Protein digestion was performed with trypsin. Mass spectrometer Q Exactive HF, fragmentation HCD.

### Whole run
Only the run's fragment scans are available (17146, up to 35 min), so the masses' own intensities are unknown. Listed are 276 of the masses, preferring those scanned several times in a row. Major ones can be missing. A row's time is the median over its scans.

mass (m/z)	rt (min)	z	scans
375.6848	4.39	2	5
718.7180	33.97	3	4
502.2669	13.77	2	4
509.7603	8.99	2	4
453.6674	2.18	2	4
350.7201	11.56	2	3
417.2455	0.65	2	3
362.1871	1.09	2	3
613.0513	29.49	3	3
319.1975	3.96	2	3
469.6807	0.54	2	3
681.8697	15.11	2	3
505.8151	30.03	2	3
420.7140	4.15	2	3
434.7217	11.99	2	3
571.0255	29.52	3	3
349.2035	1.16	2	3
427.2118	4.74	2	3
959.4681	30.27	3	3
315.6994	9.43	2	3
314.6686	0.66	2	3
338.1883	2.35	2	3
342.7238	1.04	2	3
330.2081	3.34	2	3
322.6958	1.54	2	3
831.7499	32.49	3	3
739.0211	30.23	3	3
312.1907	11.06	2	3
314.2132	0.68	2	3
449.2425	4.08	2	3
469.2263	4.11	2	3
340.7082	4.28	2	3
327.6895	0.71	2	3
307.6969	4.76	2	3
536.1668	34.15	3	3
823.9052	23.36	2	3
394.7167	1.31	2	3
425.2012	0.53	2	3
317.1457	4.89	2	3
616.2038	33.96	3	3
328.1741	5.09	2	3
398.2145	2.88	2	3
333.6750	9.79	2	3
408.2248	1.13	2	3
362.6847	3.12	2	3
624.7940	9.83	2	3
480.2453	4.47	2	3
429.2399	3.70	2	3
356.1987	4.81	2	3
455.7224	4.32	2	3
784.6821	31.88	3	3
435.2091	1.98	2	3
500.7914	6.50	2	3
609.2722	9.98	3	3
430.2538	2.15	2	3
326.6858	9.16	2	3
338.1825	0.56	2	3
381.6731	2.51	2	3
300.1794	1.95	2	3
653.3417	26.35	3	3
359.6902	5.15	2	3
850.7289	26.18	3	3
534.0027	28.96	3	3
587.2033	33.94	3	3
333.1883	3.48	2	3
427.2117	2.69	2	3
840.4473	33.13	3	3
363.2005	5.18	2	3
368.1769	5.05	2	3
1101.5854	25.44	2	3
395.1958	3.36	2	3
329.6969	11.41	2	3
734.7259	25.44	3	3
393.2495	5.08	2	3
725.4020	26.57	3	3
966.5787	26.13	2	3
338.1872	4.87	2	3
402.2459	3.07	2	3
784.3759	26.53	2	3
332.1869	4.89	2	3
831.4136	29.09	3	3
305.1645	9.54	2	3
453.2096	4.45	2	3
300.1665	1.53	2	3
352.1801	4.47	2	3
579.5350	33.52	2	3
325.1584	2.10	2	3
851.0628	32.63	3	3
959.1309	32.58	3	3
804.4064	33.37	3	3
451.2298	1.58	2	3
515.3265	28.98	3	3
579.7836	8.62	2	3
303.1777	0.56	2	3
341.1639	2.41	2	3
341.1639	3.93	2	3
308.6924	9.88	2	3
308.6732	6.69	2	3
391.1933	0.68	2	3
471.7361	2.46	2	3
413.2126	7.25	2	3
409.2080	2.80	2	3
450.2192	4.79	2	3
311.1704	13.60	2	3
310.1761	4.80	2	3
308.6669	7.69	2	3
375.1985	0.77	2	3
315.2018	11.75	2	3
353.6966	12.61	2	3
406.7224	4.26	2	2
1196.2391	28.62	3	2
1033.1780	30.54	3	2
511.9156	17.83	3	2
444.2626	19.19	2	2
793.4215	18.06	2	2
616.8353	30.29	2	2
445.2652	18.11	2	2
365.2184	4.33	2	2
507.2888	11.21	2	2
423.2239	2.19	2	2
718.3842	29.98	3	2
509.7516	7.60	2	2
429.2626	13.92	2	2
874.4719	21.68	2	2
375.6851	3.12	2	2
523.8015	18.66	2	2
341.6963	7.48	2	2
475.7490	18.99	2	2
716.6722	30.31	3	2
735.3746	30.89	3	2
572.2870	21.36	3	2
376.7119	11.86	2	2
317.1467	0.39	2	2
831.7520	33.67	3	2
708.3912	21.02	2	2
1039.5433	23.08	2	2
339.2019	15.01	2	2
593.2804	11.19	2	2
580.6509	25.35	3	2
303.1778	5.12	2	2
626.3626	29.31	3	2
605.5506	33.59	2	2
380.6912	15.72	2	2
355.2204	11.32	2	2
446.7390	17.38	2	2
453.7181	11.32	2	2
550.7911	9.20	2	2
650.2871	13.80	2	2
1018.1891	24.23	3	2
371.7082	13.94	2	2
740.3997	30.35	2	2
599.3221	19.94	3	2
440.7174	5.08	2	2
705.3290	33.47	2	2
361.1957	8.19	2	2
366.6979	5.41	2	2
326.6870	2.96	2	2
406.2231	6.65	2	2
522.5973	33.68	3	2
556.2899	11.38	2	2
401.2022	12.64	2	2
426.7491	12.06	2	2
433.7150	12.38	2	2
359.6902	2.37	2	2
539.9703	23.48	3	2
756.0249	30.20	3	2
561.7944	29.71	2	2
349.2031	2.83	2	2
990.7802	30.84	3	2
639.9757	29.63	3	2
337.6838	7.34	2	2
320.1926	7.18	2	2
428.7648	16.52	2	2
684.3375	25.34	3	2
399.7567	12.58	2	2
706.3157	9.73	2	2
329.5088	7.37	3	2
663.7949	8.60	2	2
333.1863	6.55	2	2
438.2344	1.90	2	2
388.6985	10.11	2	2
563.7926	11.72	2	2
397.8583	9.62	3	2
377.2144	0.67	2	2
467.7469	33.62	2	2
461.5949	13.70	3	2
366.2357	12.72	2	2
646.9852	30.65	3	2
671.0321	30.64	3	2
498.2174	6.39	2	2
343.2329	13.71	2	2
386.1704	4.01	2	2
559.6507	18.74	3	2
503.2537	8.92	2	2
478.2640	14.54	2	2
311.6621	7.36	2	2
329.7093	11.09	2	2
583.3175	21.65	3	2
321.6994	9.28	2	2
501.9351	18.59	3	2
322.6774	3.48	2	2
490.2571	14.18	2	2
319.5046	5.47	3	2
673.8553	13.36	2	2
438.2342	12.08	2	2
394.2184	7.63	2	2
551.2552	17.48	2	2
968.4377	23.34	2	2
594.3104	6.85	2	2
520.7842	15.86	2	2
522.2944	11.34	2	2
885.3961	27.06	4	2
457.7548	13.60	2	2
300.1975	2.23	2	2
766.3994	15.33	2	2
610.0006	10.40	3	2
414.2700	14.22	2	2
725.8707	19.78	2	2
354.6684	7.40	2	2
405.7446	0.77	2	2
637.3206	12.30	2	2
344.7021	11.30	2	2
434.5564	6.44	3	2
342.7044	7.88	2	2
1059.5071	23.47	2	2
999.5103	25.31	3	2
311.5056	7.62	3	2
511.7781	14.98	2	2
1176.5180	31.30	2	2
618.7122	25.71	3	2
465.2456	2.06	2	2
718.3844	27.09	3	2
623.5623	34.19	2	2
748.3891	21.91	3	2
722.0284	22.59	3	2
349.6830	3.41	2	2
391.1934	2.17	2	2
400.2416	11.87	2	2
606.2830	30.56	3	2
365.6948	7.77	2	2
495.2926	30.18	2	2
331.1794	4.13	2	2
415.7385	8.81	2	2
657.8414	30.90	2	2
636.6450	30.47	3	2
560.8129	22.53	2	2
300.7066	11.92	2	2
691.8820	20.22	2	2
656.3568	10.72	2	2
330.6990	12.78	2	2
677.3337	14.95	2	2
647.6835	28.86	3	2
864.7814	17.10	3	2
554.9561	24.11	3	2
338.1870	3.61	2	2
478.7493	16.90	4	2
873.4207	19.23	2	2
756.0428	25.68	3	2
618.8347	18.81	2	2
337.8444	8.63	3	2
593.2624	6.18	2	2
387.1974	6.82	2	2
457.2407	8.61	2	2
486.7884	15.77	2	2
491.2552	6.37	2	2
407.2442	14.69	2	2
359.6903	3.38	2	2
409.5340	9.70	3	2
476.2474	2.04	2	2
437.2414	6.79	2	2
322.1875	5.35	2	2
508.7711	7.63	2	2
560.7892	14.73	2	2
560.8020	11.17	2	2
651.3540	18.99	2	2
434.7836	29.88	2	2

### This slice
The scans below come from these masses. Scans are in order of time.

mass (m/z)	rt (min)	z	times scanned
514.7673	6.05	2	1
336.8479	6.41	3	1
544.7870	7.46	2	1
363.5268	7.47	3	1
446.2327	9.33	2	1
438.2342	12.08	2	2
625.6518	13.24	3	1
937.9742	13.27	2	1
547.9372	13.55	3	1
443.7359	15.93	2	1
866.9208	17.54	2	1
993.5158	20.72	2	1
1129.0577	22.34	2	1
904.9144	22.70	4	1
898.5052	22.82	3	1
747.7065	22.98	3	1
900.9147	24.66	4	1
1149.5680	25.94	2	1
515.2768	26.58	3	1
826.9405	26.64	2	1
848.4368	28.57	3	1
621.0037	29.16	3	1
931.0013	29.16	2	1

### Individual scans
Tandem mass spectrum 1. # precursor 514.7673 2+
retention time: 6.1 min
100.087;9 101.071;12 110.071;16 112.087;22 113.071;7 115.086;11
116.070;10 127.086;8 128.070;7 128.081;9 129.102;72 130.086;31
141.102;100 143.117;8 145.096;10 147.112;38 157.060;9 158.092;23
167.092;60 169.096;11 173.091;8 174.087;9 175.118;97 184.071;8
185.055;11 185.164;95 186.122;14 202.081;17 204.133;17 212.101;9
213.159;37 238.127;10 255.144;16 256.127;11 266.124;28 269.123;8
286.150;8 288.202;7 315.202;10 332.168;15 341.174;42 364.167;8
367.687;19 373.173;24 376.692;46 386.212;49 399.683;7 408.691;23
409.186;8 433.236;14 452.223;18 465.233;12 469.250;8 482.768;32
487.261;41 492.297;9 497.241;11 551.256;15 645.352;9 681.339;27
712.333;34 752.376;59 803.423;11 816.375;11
Likeliest peptide: VIAH(+57.02)TQM(+15.99)R (confidence 90%)
Interpreted peaks:
101.07,Q immonium
110.07,H immonium
112.09,R-NH3 immonium
158.09,y1-NH3+
175.12,y1+
185.16,a2+
213.16,b2+
341.17,y5-CH4SO++
364.17,y5-H2O++
373.17,y5++
376.69,y6-CH4SO++
386.21,y3-CH4SO+
399.68,y6-H2O++
408.69,y6++
433.24,y7-CH4SO++
465.23,y7++
482.77,parent-CH4SO++
487.26,y4-CH4SO+
551.26,y4+
681.34,y5-CH4SO+
752.38,y6-CH4SO+
816.38,y6+

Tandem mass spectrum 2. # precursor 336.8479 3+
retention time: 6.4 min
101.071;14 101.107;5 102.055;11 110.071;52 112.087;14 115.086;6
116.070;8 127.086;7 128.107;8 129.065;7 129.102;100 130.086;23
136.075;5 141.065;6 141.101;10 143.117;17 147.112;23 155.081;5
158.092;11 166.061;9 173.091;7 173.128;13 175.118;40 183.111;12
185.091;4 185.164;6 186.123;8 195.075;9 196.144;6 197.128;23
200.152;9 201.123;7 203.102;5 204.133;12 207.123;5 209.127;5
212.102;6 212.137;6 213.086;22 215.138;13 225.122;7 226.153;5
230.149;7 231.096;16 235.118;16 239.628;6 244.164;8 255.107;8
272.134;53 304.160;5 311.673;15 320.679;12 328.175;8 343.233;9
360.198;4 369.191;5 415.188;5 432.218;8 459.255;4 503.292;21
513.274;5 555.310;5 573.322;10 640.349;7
Likeliest peptide: RDPHTNLR (confidence 95%)
Interpreted peaks:
110.07,H immonium
112.09,R-NH3 immonium
158.09,y1-NH3+
175.12,y1+
255.11,b2-NH3+
272.13,b2+
311.67,y5-H2O++
320.68,y5++
360.20,y6-H2O++
369.19,b3+
503.29,y4+
640.35,y5+

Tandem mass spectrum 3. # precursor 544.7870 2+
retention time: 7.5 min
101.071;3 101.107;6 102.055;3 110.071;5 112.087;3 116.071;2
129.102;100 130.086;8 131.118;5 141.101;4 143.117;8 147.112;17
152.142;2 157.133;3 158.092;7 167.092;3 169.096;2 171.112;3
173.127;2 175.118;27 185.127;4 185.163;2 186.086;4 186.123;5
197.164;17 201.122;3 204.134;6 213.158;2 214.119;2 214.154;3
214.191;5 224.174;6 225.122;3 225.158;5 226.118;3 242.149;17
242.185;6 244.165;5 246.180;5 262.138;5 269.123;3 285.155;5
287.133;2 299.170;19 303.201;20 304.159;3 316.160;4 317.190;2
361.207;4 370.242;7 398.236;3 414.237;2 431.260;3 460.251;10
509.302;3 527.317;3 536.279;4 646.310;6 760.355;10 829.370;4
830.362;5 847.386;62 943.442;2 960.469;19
Likeliest peptide: KISNGEGVER (confidence 99%)
Interpreted peaks:
101.11,a1+
102.06,E immonium
112.09,R-NH3 immonium
158.09,y1-NH3+
175.12,y1+
214.19,a2+
224.17,b2-H2O+
225.16,b2-NH3+
242.19,b2+
287.13,y2-NH3+
304.16,y2+
460.25,y4+
646.31,y6+
760.36,y7+
829.37,y8-H2O+
830.36,y8-NH3+
847.39,y8+
943.44,y9-NH3+
960.47,y9+

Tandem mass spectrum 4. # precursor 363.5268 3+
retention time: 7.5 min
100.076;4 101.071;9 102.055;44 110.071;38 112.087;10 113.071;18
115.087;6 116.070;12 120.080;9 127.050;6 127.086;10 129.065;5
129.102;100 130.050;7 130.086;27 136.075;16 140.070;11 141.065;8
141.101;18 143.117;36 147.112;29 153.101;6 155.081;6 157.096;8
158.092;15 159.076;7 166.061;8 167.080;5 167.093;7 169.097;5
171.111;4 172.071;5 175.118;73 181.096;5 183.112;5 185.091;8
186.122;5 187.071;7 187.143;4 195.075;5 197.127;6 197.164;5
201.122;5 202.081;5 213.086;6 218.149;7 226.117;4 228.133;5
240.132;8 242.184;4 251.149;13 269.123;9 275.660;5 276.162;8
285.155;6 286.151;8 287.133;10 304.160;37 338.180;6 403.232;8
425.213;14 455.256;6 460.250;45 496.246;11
Same neutral mass as scan 3, at another charge and at about the same time. Shared peaks include that scan's b2+, y1+, y2+ and y4+.
Likeliest peptide: KISNGEGVER (confidence 99%)
Interpreted peaks:
102.06,E immonium
112.09,R-NH3 immonium
158.09,y1-NH3+
175.12,y1+
242.18,b2+
286.15,y2-H2O+
287.13,y2-NH3+
304.16,y2+
403.23,y3+
460.25,y4+

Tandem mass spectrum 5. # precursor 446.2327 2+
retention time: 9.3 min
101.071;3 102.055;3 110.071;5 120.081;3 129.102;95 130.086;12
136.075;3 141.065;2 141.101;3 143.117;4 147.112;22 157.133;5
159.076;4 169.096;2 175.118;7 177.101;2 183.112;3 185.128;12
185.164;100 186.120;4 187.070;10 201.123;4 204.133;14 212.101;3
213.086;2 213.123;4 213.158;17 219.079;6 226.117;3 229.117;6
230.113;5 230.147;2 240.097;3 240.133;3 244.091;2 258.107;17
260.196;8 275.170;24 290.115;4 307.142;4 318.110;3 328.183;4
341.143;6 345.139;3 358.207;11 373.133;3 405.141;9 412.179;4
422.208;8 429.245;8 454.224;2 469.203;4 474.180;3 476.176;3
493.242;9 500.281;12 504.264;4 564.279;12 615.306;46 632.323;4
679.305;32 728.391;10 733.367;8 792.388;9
Likeliest peptide: VLDAAM(+15.99)AGK (confidence 99%)
Interpreted peaks:
129.10,y1-H2O+
130.09,y1-NH3+
147.11,y1+
159.08,internal-DA-CO
185.16,a2+
187.07,internal-DA
201.12,internal-LD-CO
204.13,y2+
213.16,b2+
219.08,internal-AM(+15.99)
229.12,internal-LD
258.11,internal-DAA
275.17,y3+
290.12,internal-AAM(+15.99)
328.18,b3+
358.21,y4-CH4SO+
405.14,internal-DAAM(+15.99)
422.21,y4+
429.25,y5-CH4SO+
493.24,y5+
500.28,y6-CH4SO+
564.28,y6+
615.31,y7-CH4SO+
679.31,y7+
728.39,y8-CH4SO+
792.39,y8+

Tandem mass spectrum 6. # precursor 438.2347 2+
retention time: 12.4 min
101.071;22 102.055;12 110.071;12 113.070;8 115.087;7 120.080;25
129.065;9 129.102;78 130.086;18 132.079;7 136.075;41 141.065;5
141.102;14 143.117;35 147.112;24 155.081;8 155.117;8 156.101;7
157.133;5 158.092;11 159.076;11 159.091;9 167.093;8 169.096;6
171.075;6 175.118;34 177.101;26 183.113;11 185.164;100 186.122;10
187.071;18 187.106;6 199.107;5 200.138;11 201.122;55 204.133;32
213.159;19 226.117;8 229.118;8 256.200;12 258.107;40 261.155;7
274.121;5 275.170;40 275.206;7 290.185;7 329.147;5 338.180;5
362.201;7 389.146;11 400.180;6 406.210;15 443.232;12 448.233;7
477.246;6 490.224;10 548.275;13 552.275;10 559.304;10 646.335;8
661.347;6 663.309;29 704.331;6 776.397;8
Compared with scan 5, the neutral mass is about 16.00 Da lighter. The peaks in common include scan 5's b2+, y1+, y2+ and y3+. Moved by the same mass: scan 5's y4+ to 406.21, y5+ to 477.25, y7+ to 663.31, y8+ to 776.40.
Likeliest peptide: VLDAAMAGK (confidence 99%)
Interpreted peaks:
129.10,y1-H2O+
130.09,y1-NH3+
147.11,y1+
185.16,a2+
186.12,y2-H2O+
187.11,y2-NH3+
204.13,y2+
213.16,b2+
258.11,internal-DAA
274.12,internal-AAM
275.17,y3+
389.15,internal-DAAM
406.21,y4+
477.25,y5+
663.31,y7+
776.40,y8+

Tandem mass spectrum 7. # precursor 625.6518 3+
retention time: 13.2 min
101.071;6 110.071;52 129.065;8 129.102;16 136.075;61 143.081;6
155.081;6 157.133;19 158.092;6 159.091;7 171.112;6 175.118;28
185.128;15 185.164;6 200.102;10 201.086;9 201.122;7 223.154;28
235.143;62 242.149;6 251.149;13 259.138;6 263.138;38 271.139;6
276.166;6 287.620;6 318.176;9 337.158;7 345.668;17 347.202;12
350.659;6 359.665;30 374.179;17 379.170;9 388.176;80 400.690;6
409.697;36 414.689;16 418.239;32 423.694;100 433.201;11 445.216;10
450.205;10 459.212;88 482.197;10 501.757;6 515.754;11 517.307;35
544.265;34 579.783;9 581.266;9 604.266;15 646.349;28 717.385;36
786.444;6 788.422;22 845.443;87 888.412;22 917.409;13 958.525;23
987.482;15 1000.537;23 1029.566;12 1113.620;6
Likeliest peptide: AGTHDVHGAALGAAEVAATR (confidence 99%)
Interpreted peaks:
101.07,a2+
110.07,H immonium
129.07,b2+
143.08,internal-AA
157.13,internal-AL-CO
158.09,y1-NH3+
171.11,internal-LG
175.12,y1+
185.13,internal-AL
200.10,internal-GAA
201.09,internal-AE
242.15,internal-ALG
259.14,y2-NH3+
276.17,y2+
337.16,internal-HGAA
347.20,y3+
350.66,b7-H2O++
359.67,b7++
379.17,b8-H2O++
388.18,b8++
414.69,b9-H2O++
418.24,y4+
423.69,b9++
450.21,b10-H2O++
459.21,b10++
482.20,b5+
515.75,b11++
517.31,y5+
544.27,b12++
579.78,b13++
581.27,b6+
646.35,y6+
717.39,y7+
788.42,y8+
845.44,y9+
917.41,b10+
958.53,y10+
1029.57,y11+

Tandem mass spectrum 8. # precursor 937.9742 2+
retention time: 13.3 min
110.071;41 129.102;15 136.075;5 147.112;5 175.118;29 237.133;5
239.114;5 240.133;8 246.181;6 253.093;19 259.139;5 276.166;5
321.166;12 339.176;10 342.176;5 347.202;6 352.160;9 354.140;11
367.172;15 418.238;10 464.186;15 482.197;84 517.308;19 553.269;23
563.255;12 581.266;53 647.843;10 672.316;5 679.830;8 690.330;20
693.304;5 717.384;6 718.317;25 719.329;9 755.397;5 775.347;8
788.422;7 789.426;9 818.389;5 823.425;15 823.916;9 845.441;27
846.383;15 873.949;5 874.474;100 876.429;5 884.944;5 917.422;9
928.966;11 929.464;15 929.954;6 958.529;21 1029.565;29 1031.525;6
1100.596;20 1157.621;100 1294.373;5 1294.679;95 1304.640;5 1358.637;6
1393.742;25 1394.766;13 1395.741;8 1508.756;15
Same neutral mass as scan 7, at another charge and at about the same time. The peaks in common include that scan's y3+, y4+, y5+, y7+, y8+, y9+, y10+ and y11+.
Likeliest peptide: AGTHDVHGAALGAAEVAATR (confidence 99%)
Interpreted peaks:
110.07,H immonium
175.12,y1+
237.13,internal-VH
239.11,internal-TH
253.09,internal-HD
259.14,y2-NH3+
276.17,y2+
339.18,a4+
347.20,y3+
352.16,internal-HDV
354.14,internal-THD
367.17,b4+
418.24,y4+
464.19,b5-H2O+
482.20,b5+
517.31,y5+
553.27,a6+
563.26,b6-H2O+
581.27,b6+
647.84,y14++
679.83,b15++
690.33,a7+
717.38,y7+
718.32,b7+
775.35,b8+
788.42,y8+
818.39,a9+
823.43,y17++
845.44,y9+
846.38,b9+
873.95,y18++
917.42,b10+
928.97,parent-H2O++
929.46,parent-NH3++
958.53,y10+
1029.57,y11+
1100.60,y12+
1157.62,y13+
1294.68,y14+
1358.64,b15+
1393.74,y15+
1508.76,y16+

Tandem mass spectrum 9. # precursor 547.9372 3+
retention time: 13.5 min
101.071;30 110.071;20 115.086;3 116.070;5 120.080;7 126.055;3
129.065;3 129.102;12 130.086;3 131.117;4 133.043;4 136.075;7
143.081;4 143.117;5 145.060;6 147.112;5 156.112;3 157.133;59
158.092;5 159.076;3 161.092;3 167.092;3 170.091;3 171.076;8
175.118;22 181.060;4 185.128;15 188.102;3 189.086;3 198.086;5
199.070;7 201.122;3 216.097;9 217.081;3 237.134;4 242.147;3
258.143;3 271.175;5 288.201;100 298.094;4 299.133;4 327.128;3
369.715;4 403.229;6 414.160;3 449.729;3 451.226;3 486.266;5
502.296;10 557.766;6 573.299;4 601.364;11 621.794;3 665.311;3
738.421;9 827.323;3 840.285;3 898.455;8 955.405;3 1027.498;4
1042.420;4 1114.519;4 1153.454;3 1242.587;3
Likeliest peptide: ALQSGASEC(+57.02)HVVDLR (confidence 99%)
Interpreted peaks:
101.07,Q immonium
110.07,H immonium
129.07,internal-GA
133.04,C(cam) immonium
145.06,internal-SG
157.13,a2+
158.09,y1-NH3+
159.08,internal-AS
175.12,y1+
185.13,b2+
188.10,internal-QS-CO
189.09,internal-SE-CO
198.09,internal-QS-H2O
199.07,internal-SE-H2O
216.10,internal-QS
217.08,internal-SE
237.13,internal-HV
242.15,internal-LQ
271.18,y2-NH3+
288.20,y2+
298.09,internal-C(+57.02)H
369.72,y6++
403.23,y3+
449.73,y7++
451.23,internal-HVVD
502.30,y4+
557.77,y9++
601.36,y5+
621.79,y11++
665.31,y12++
738.42,y6+
898.46,y7+
1027.50,y8+
1114.52,y9+
1242.59,y11+

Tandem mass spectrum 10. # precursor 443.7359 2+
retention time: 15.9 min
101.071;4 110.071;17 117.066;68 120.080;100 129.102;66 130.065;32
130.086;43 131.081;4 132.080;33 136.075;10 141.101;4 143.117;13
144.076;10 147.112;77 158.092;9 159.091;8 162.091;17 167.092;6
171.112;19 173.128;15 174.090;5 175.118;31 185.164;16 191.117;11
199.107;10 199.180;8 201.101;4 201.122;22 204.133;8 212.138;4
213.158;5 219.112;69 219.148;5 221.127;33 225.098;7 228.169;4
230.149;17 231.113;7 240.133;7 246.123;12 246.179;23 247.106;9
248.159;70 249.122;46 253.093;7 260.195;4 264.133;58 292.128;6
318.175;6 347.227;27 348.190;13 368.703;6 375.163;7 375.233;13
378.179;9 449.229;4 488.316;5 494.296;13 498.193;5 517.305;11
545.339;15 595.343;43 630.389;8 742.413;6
Likeliest peptide: (+57.02)-SFTFVTK (confidence 85%)
Interpreted peaks:
117.07,a1+
120.08,F immonium
129.10,y1-H2O+
130.09,y1-NH3+
147.11,y1+
173.13,internal-VT-CO
201.12,internal-VT
221.13,internal-FT-CO
230.15,y2-H2O+
231.11,internal-FT-H2O
248.16,y2+
249.12,internal-FT
264.13,a2+
292.13,b2+
347.23,y3+
348.19,internal-TFV
375.16,b3-H2O+
494.30,y4+
595.34,y5+
742.41,y6+

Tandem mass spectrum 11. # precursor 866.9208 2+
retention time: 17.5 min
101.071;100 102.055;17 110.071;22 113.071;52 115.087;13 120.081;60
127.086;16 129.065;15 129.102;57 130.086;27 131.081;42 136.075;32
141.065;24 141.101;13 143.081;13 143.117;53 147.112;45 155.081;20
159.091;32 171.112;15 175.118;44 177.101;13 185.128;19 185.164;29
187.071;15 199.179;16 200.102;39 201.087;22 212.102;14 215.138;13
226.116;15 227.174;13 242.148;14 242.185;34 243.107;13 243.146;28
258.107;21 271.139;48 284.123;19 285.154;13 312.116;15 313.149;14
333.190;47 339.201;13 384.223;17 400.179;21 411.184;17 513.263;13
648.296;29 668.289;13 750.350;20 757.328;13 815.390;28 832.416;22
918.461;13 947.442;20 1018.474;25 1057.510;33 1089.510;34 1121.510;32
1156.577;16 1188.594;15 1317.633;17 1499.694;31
Likeliest peptide: AAGAELVGM(+15.99)DDLADQIK (confidence 90%)
Interpreted peaks:
101.07,Q immonium
102.06,E immonium
115.09,a2+
129.10,y1-H2O+
130.09,y1-NH3+
143.08,b2+
147.11,y1+
200.10,b3+
242.19,y2-H2O+
243.15,a4+
271.14,b4+
400.18,b5+
513.26,b6+
1057.51,y10-CH4SO+
1121.51,y10+
1156.58,y11-CH4SO+

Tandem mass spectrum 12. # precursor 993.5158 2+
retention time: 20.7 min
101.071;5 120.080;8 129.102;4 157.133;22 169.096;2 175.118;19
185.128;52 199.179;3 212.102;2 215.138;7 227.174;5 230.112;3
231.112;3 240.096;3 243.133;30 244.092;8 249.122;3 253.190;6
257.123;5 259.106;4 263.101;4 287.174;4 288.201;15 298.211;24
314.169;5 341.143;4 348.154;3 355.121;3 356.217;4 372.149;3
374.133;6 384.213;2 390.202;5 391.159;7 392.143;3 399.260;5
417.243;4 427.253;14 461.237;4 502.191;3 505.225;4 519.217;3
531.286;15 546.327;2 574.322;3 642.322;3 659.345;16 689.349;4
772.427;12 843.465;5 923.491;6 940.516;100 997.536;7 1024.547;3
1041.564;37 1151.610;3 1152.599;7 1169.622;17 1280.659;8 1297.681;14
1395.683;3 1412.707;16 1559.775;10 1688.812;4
Likeliest peptide: ALLEFDQQTPALQNEIR (confidence 99%)
Interpreted peaks:
101.07,Q immonium
120.08,F immonium
157.13,a2+
169.10,internal-PA
175.12,y1+
185.13,b2+
199.18,internal-LL-CO
212.10,internal-QT-H2O
215.14,internal-LE-CO
227.17,internal-LL
230.11,internal-QT
243.13,internal-LE
244.09,internal-DQ
257.12,internal-QQ
263.10,internal-FD
288.20,y2+
298.21,b3+
356.22,internal-LLE
372.15,internal-DQQ
374.13,internal-EFD-H2O
390.20,internal-LEF
391.16,internal-FDQ
392.14,internal-EFD
399.26,a4+
417.24,y3+
427.25,b4+
505.23,internal-LEFD
519.22,internal-FDQQ
531.29,y4+
546.33,a5+
574.32,b5+
642.32,y5-NH3+
659.35,y5+
689.35,b6+
772.43,y6+
843.47,y7+
923.49,y8-NH3+
940.52,y8+
1024.55,y9-NH3+
1041.56,y9+
1151.61,y10-H2O+
1152.60,y10-NH3+
1169.62,y10+
1280.66,y11-NH3+
1297.68,y11+
1395.68,y12-NH3+
1412.71,y12+
1559.78,y13+
1688.81,y14+

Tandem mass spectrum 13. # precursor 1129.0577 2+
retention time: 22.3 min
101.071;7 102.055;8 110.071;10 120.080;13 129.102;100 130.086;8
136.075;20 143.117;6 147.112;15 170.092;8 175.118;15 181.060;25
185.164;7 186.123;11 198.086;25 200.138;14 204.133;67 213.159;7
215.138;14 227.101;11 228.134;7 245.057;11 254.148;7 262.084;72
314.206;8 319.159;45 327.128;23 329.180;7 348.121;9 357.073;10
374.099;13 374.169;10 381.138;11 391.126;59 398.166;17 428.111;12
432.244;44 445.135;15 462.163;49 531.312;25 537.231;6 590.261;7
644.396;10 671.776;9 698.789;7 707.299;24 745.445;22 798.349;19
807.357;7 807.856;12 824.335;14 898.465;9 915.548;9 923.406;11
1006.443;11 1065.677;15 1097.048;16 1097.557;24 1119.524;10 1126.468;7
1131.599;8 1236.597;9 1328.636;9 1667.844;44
Likeliest peptide: NM(+15.99)EAKPEFYSEAVTLVIDGK (confidence 99%)
Interpreted peaks:
102.06,E immonium
120.08,F immonium
129.10,y1-H2O+
130.09,y1-NH3+
136.08,Y immonium
147.11,y1+
185.16,internal-LV-CO
186.12,y2-H2O+
198.09,b2-CH4SO+
200.14,internal-AK
204.13,y2+
213.16,internal-LV
215.14,internal-TL
227.10,internal-PE
245.06,b2-NH3+
262.08,b2+
314.21,internal-VTL
319.16,y3+
327.13,b3-CH4SO+
329.18,internal-EAK
348.12,internal-M(+15.99)EA
374.10,b3-NH3+
374.17,internal-PEF
391.13,b3+
398.17,b4-CH4SO+
432.24,y4+
445.14,b4-NH3+
462.16,b4+
531.31,y5+
537.23,internal-PEFY
590.26,b5+
644.40,y6+
671.78,b11++
698.79,b12-NH3++
707.30,b12++
745.45,y7+
798.35,b7-H2O+
807.36,b14++
807.86,b14++ isotope
898.47,y16++
915.55,y9+
1097.05,parent-CH4SO++
1097.56,parent-CH4SO++ isotope
1667.84,y15+

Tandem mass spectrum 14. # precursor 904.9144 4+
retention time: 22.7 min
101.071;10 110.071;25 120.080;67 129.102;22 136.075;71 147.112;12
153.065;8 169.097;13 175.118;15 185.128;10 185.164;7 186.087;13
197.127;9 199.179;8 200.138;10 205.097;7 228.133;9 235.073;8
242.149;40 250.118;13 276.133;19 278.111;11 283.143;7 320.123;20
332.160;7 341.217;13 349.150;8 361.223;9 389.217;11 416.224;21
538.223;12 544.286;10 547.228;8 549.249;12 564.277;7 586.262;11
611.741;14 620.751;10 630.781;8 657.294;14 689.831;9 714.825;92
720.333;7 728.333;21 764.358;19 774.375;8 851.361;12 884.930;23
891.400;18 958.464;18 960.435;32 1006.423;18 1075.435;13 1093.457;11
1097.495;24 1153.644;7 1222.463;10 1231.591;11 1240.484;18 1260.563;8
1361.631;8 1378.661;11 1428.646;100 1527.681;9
Likeliest peptide: AFEHTAAYDSM(+15.99)IANYFGALVPAYHGETEQPSGR (confidence 99%)
Interpreted peaks:
101.07,Q immonium
110.07,H immonium
120.08,F immonium
136.08,Y immonium
169.10,internal-PA
175.12,y1+
185.13,internal-IA
186.09,internal-AN
197.13,internal-VP
205.10,internal-FG
235.07,internal-SM(+15.99)
242.15,internal-GAL
250.12,internal-NY-CO
276.13,internal-FGA
278.11,internal-NY
332.16,internal-M(+15.99)IA
341.22,internal-GALV
349.15,internal-ANY
389.22,internal-FGAL
416.22,y4+
538.22,b10-H2O++
544.29,y5+
547.23,b10++
549.25,y10++
586.26,b5+
611.74,b11-H2O++
620.75,b11++
630.78,y11++
657.29,b6+
714.83,y13++
728.33,b7+
764.36,y14++
774.38,y7+
851.36,b15++
884.93,y17++
891.40,b8+
958.46,y18++
960.44,y9+
1006.42,b9+
1075.44,b10-H2O+
1093.46,b10+
1097.50,y10+
1240.48,b11+
1260.56,y11+
1428.65,y13+

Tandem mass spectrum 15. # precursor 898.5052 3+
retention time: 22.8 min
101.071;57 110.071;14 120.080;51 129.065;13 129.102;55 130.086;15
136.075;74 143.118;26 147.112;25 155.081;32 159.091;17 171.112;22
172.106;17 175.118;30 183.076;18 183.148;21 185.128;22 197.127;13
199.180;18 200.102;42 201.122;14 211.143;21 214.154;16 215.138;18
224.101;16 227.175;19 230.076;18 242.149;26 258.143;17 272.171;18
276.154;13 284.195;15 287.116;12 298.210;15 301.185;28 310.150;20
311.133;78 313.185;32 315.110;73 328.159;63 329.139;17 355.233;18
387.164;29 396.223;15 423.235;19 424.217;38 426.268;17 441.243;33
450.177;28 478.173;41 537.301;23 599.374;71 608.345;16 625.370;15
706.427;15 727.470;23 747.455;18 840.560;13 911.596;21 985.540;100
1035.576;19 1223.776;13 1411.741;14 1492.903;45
Likeliest peptide: QAQLIAVPGC(+57.02)YPTAAQLALKPLIEK (confidence 99%)
Interpreted peaks:
101.07,a1+
129.10,y1-H2O+
130.09,y1-NH3+
136.08,Y immonium
143.12,internal-AV-CO
147.11,y1+
155.08,internal-PG
171.11,internal-AV
172.11,a2+
183.08,b2-NH3+
183.15,internal-PL-CO
185.13,internal-IA
197.13,internal-VP
199.18,internal-LI-CO
200.10,b2+
211.14,internal-PL
214.15,internal-QL-CO
227.18,internal-LI
242.15,internal-QL
258.14,y2-H2O+
276.15,y2+
284.20,internal-IAV
298.21,internal-LIA
310.15,b3-H2O+
311.13,b3-NH3+
313.19,internal-AQL
315.11,internal-PGC(+57.02)
328.16,b3+
355.23,y6-H2O++
423.24,b4-H2O+
424.22,b4-NH3+
426.27,internal-AQLI
441.24,b4+
478.17,internal-PGC(+57.02)Y
537.30,b5-NH3+
599.37,y5+
608.35,b6-NH3+
625.37,b6+
706.43,b7-H2O+
727.47,y6+
840.56,y7+
911.60,y8+
985.54,y18++
1223.78,y11+
1492.90,y14+

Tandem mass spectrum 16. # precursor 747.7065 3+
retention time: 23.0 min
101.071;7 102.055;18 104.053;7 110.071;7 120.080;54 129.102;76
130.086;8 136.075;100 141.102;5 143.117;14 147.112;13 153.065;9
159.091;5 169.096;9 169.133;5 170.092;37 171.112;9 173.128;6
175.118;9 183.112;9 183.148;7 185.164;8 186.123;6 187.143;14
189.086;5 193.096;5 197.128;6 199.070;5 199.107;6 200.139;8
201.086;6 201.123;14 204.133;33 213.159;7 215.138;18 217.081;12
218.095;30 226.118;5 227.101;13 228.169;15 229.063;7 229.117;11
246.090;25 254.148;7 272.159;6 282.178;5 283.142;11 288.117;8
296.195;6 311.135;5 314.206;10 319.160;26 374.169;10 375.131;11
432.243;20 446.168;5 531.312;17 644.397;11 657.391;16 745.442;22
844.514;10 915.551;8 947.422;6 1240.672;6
Compared with scan 13, the neutral mass is about 16.00 Da lighter. The peaks in common include that scan's y1+, y2+, y3+, y4+, y5+, y6+, y7+ and y9+. Moved by the same mass: that scan's b3+ to 375.13, b4+ to 446.17.
Likeliest peptide: NMEAKPEFYSEAVTLVIDGK (confidence 99%)
Interpreted peaks:
102.06,E immonium
104.05,M immonium
120.08,F immonium
129.10,y1-H2O+
130.09,y1-NH3+
136.08,Y immonium
143.12,internal-AV-CO
147.11,y1+
171.11,internal-AV
173.13,internal-VT-CO
183.11,internal-VT-H2O
185.16,internal-LV-CO
186.12,y2-H2O+
187.14,internal-TL-CO
189.09,internal-SE-CO
197.13,internal-TL-H2O
199.07,internal-SE-H2O
199.11,internal-PE-CO
200.14,internal-AK
201.09,internal-EA
201.12,internal-VT
204.13,y2+
213.16,internal-LV
215.14,internal-TL
217.08,internal-SE
218.10,a2+
227.10,internal-PE
229.06,b2-NH3+
229.12,internal-ID
246.09,b2+
254.15,internal-AVT-H2O
272.16,internal-AVT
283.14,internal-FY-CO
288.12,internal-SEA
296.20,internal-VTL-H2O
311.14,internal-FY
314.21,internal-VTL
319.16,y3+
374.17,internal-PEF
375.13,b3+
432.24,y4+
446.17,b4+
531.31,y5+
644.40,y6+
745.44,y7+
844.51,y8+
915.55,y9+
947.42,b8+

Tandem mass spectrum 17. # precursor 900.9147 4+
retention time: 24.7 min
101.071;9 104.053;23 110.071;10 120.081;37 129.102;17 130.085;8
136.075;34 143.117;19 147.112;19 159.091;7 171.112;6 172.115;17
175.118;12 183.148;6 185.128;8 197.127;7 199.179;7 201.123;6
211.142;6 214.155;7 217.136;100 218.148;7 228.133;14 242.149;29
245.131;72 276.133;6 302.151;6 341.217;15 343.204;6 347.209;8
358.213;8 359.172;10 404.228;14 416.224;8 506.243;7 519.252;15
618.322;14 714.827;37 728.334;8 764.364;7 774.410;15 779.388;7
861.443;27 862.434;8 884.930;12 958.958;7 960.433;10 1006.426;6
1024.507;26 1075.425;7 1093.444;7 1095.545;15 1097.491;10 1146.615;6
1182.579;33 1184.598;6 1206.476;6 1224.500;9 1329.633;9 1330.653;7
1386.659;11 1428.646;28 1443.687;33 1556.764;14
Compared with scan 14, the neutral mass is about 16.00 Da lighter. Recurring here: that scan's y1+, y4+, y9+, y10+, y13+, y13++, y14++ and y17++. Moved by the same mass: scan 14's b11+ to 1224.50.
Likeliest peptide: AFEHTAAYDSMIANYFGALVPAYHGETEQPSGR (confidence 90%)
Interpreted peaks:
101.07,Q immonium
104.05,M immonium
110.07,H immonium
120.08,F immonium
136.08,Y immonium
175.12,y1+
242.15,internal-GAL
276.13,internal-FGA
341.22,internal-GALV
416.22,y4+
714.83,y13++
728.33,b7+
764.36,y14++
884.93,y17++
960.43,y9+
1006.43,b9+
1093.44,b10+
1097.49,y10+
1206.48,b11-H2O+
1224.50,b11+
1428.65,y13+
Likely also present: MIIGGFSAYSGVVDWAK (2+), giving y1+ 147.11, y2+ 218.15, b2+ 245.13, b3+ 358.21, y3+ 404.23, y4+ 519.25, y5+ 618.32, y7+ 774.41, y8+ 861.44, y9+ 1024.51, y10+ 1095.55, y11+ 1182.58, y13+ 1386.66, y14+ 1443.69, y15+ 1556.76

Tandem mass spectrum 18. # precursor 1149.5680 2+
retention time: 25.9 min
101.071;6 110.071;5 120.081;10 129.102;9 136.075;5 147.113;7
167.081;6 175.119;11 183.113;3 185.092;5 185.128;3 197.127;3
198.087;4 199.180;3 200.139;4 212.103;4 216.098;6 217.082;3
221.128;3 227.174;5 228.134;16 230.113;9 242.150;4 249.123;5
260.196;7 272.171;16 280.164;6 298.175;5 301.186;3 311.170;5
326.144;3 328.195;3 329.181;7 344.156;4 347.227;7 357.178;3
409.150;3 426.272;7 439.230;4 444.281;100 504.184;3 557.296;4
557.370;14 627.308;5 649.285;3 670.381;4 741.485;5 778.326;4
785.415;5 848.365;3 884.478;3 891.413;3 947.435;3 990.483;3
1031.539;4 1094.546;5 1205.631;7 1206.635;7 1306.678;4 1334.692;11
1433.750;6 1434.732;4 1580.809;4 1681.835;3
Likeliest peptide: INTQC(+57.02)TFVESDFDALIPSLK (confidence 99%)
Interpreted peaks:
101.07,Q immonium
120.08,F immonium
129.10,y1-H2O+
147.11,y1+
167.08,internal-PS-H2O
185.09,internal-PS
185.13,internal-AL
198.09,internal-NT-H2O
199.18,internal-LI-CO
200.14,a2+
212.10,internal-TQ-H2O
216.10,internal-NT
217.08,internal-ES
221.13,internal-TF-CO
227.17,internal-LI
228.13,b2+
230.11,internal-TQ
249.12,internal-TF
260.20,y2+
280.16,internal-IPS-H2O
298.18,internal-IPS
301.19,a3+
311.17,b3-H2O+
326.14,internal-NTQ-H2O
329.18,b3+
344.16,internal-NTQ
347.23,y3+
409.15,internal-C(+57.02)TF
426.27,y4-H2O+
439.23,b4-H2O+
444.28,y4+
504.18,internal-NTQC(+57.02)
557.37,y5+
741.49,y7+
848.37,b7-NH3+
947.44,b8-NH3+
1205.63,y11+
1206.64,y11+ isotope
1334.69,y12+
1433.75,y13+
1580.81,y14+

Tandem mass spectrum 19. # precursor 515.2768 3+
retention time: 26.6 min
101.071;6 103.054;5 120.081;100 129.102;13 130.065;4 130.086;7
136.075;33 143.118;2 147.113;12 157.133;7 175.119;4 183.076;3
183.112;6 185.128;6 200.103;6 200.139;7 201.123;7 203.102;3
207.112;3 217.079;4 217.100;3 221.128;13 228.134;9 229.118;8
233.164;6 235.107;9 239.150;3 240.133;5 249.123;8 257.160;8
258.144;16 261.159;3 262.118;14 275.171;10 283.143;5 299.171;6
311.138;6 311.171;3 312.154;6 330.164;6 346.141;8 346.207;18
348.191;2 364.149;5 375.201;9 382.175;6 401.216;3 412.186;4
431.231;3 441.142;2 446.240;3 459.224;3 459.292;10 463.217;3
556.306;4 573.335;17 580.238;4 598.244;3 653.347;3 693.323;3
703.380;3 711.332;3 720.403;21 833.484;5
Likeliest peptide: LDTFYALFNLAQK (confidence 99%)
Interpreted peaks:
101.07,Q immonium
120.08,F immonium
129.10,y1-H2O+
130.09,y1-NH3+
136.08,Y immonium
147.11,y1+
157.13,internal-AL-CO
185.13,internal-AL
200.10,internal-AQ
200.14,internal-NL-CO
201.12,a2+
207.11,internal-YA-CO
221.13,internal-TF-CO
228.13,internal-NL
229.12,b2+
233.16,internal-LF-CO
235.11,internal-YA
249.12,internal-TF
257.16,y2-H2O+
258.14,y2-NH3+
261.16,internal-LF
262.12,internal-FN
275.17,y2+
283.14,internal-FY-CO
299.17,internal-NLA
311.14,internal-FY
312.15,b3-H2O+
330.16,b3+
346.14,internal-DTF-H2O
346.21,y3+
348.19,internal-YAL
364.15,internal-DTF
375.20,internal-LFN
382.18,internal-FYA
412.19,internal-TFY
446.24,internal-ALFN
459.22,b4-H2O+
459.29,y4+
556.31,y5-NH3+
573.34,y5+
693.32,b6-H2O+
703.38,y6-NH3+
711.33,b6+
720.40,y6+
833.48,y7+

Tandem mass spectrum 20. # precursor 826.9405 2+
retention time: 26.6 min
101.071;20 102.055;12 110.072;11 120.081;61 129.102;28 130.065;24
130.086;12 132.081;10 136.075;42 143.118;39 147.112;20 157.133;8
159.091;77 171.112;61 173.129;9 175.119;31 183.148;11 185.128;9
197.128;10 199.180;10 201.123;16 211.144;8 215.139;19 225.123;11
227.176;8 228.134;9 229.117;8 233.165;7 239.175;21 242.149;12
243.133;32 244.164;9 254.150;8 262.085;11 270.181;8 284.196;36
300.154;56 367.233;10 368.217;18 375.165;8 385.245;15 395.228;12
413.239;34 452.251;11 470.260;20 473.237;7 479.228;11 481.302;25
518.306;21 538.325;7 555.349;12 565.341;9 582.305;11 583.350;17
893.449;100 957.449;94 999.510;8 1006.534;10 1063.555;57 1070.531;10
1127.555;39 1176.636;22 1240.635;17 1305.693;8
Likeliest peptide: IGLELGLPYDMLYR (confidence 85%); IGLELGLPYDM(+15.99)LFR (confidence 5%)
More than one peptide fits the precursor and some of the fragments.
Interpreted peaks for the first candidate:
102.06,E immonium
136.08,Y immonium
143.12,a2+
171.11,b2+
175.12,y1+
284.20,b3+
300.15,internal-GLE
385.25,a4+
395.23,b4-H2O+
413.24,b4+
479.23,y7++
555.35,a6+
582.31,y4+
583.35,b6+
957.45,y7+
1070.53,y8+
1127.56,y9+
1240.64,y10+

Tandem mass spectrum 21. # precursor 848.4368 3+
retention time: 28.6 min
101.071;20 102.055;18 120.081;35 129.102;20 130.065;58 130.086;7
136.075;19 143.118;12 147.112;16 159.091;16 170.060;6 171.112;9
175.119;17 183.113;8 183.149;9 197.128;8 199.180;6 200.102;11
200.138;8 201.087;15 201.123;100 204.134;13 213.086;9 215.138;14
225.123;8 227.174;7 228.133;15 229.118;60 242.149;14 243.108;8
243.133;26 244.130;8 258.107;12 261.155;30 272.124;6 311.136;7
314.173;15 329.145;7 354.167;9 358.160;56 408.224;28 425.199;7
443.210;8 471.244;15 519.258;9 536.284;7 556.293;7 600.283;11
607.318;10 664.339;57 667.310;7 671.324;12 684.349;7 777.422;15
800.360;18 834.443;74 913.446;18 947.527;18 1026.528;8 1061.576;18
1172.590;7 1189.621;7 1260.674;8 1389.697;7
Likeliest peptide: DLELEAELLQEAQNLGLGAQFGGK (confidence 99%)
Interpreted peaks:
101.07,Q immonium
102.06,E immonium
120.08,F immonium
129.10,y1-H2O+
130.09,y1-NH3+
143.12,internal-LG-CO
147.11,y1+
171.11,internal-LG
199.18,internal-LL-CO
200.10,internal-AQ
200.14,internal-NL-CO
201.09,internal-EA
201.12,a2+
204.13,y2+
215.14,internal-LE-CO
225.12,internal-LE-H2O
227.17,internal-LL
228.13,internal-NL
229.12,b2+
242.15,internal-LQ
243.11,internal-QN
243.13,internal-LE
244.13,y3-NH3+
258.11,internal-QE
261.16,y3+
311.14,internal-QEA-H2O
314.17,internal-LEA
329.15,internal-QEA
358.16,b3+
408.22,y4+
443.21,internal-ELEA
471.24,b4+
519.26,y5-NH3+
536.28,y5+
600.28,b5+
607.32,y6+
664.34,y7+
671.32,b6+
777.42,y8+
800.36,b7+
834.44,y9+
913.45,b8+
947.53,y10+
1026.53,b9+
1061.58,y11+
1172.59,y12-NH3+
1189.62,y12+
1260.67,y13+
1389.70,y14+

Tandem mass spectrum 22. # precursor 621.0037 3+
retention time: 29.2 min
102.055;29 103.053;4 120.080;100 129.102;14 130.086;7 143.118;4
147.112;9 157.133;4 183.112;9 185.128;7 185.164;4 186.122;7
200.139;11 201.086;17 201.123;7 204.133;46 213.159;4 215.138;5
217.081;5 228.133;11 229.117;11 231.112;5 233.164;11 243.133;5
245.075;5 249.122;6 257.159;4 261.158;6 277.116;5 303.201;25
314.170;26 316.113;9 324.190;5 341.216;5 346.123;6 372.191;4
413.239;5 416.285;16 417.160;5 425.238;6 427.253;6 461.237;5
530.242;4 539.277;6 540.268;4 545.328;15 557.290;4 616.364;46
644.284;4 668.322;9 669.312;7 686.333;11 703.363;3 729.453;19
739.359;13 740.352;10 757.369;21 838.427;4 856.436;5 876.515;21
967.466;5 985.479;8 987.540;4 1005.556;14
Likeliest peptide: QVLTDEAVEFLAELVGK (confidence 99%)
Interpreted peaks:
102.06,E immonium
120.08,F immonium
129.10,y1-H2O+
130.09,y1-NH3+
147.11,y1+
157.13,internal-LA-CO
185.13,internal-LA
185.16,internal-VL-CO
186.12,y2-H2O+
200.14,a2+
201.09,internal-EA
201.12,internal-VE-CO
204.13,y2+
213.16,internal-VL
215.14,internal-LT
217.08,internal-TD
228.13,b2+
229.12,internal-VE
233.16,internal-FL-CO
243.13,internal-EL
245.08,internal-DE
249.12,internal-EF-CO
261.16,internal-FL
277.12,internal-EF
303.20,y3+
314.17,internal-LAE
316.11,internal-DEA
324.19,b3-NH3+
341.22,b3+
346.12,internal-TDE
413.24,internal-AELV
416.29,y4+
417.16,internal-TDEA
425.24,b4-NH3+
427.25,internal-LAEL
461.24,internal-EFLA
539.28,b5-H2O+
540.27,b5-NH3+
545.33,y5+
557.29,b5+
616.36,y6+
668.32,b6-H2O+
669.31,b6-NH3+
686.33,b6+
729.45,y7+
739.36,b7-H2O+
757.37,b7+
838.43,b8-H2O+
856.44,b8+
876.52,y8+
967.47,b9-H2O+
985.48,b9+
987.54,y9-H2O+
1005.56,y9+

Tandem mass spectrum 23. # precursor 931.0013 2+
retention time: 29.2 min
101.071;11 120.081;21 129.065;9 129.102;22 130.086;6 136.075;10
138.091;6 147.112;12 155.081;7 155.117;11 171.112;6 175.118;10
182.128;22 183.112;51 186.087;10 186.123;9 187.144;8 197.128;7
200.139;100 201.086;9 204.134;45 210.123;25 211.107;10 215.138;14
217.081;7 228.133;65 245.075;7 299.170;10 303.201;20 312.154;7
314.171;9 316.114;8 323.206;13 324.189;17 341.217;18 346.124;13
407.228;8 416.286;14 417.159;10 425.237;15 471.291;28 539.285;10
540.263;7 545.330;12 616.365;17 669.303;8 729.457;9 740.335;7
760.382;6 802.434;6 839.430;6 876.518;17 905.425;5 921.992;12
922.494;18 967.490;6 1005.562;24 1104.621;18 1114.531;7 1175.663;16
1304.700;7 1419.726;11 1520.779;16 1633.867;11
Same neutral mass as scan 22, in a different charge state and at about the same time. Shared peaks include that scan's y2+, y3+, y4+, y5+, y6+, y7+, y8+ and y9+.
Likeliest peptide: QVLTDEAVEFLAELVGK (confidence 99%)
Interpreted peaks:
101.07,a1+
120.08,F immonium
129.10,y1-H2O+
130.09,y1-NH3+
147.11,y1+
171.11,internal-AV
186.12,y2-H2O+
187.14,internal-LT-CO
197.13,internal-LT-H2O
200.14,a2+
201.09,internal-EA
204.13,y2+
210.12,b2-H2O+
211.11,b2-NH3+
215.14,internal-LT
217.08,internal-TD
228.13,b2+
245.08,internal-DE
303.20,y3+
314.17,internal-LAE
316.11,internal-DEA
323.21,b3-H2O+
324.19,b3-NH3+
341.22,b3+
346.12,internal-TDE
416.29,y4+
417.16,internal-TDEA
425.24,b4-NH3+
539.29,b5-H2O+
540.26,b5-NH3+
545.33,y5+
616.37,y6+
669.30,b6-NH3+
729.46,y7+
740.34,b7-NH3+
876.52,y8+
921.99,parent-H2O++
922.49,parent-NH3++
1005.56,y9+
1104.62,y10+
1114.53,b10-H2O+
1175.66,y11+
1304.70,y12+
1419.73,y13+
1520.78,y14+
1633.87,y15+

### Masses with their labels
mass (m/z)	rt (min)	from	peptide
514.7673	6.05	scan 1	VIAH(+57.02)TQM(+15.99)R
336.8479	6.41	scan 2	RDPHTNLR
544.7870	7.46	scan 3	KISNGEGVER
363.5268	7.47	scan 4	KISNGEGVER
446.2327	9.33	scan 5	VLDAAM(+15.99)AGK
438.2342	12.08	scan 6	VLDAAMAGK
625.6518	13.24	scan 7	AGTHDVHGAALGAAEVAATR
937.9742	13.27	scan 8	AGTHDVHGAALGAAEVAATR
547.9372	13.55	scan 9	ALQSGASEC(+57.02)HVVDLR
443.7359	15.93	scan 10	(+57.02)-SFTFVTK
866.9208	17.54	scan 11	AAGAELVGM(+15.99)DDLADQIK
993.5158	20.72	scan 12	ALLEFDQQTPALQNEIR
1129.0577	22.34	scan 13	NM(+15.99)EAKPEFYSEAVTLVIDGK
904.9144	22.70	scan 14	AFEHTAAYDSM(+15.99)IANYFGALVPAYHGETEQPSGR
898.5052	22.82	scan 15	QAQLIAVPGC(+57.02)YPTAAQLALKPLIEK
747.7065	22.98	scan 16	NMEAKPEFYSEAVTLVIDGK
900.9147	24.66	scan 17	AFEHTAAYDSMIANYFGALVPAYHGETEQPSGR
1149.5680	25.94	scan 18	INTQC(+57.02)TFVESDFDALIPSLK
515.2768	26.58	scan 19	LDTFYALFNLAQK
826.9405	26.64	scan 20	IGLELGLPYDMLYR
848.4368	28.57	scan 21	DLELEAELLQEAQNLGLGAQFGGK
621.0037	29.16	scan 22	QVLTDEAVEFLAELVGK
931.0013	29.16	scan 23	QVLTDEAVEFLAELVGK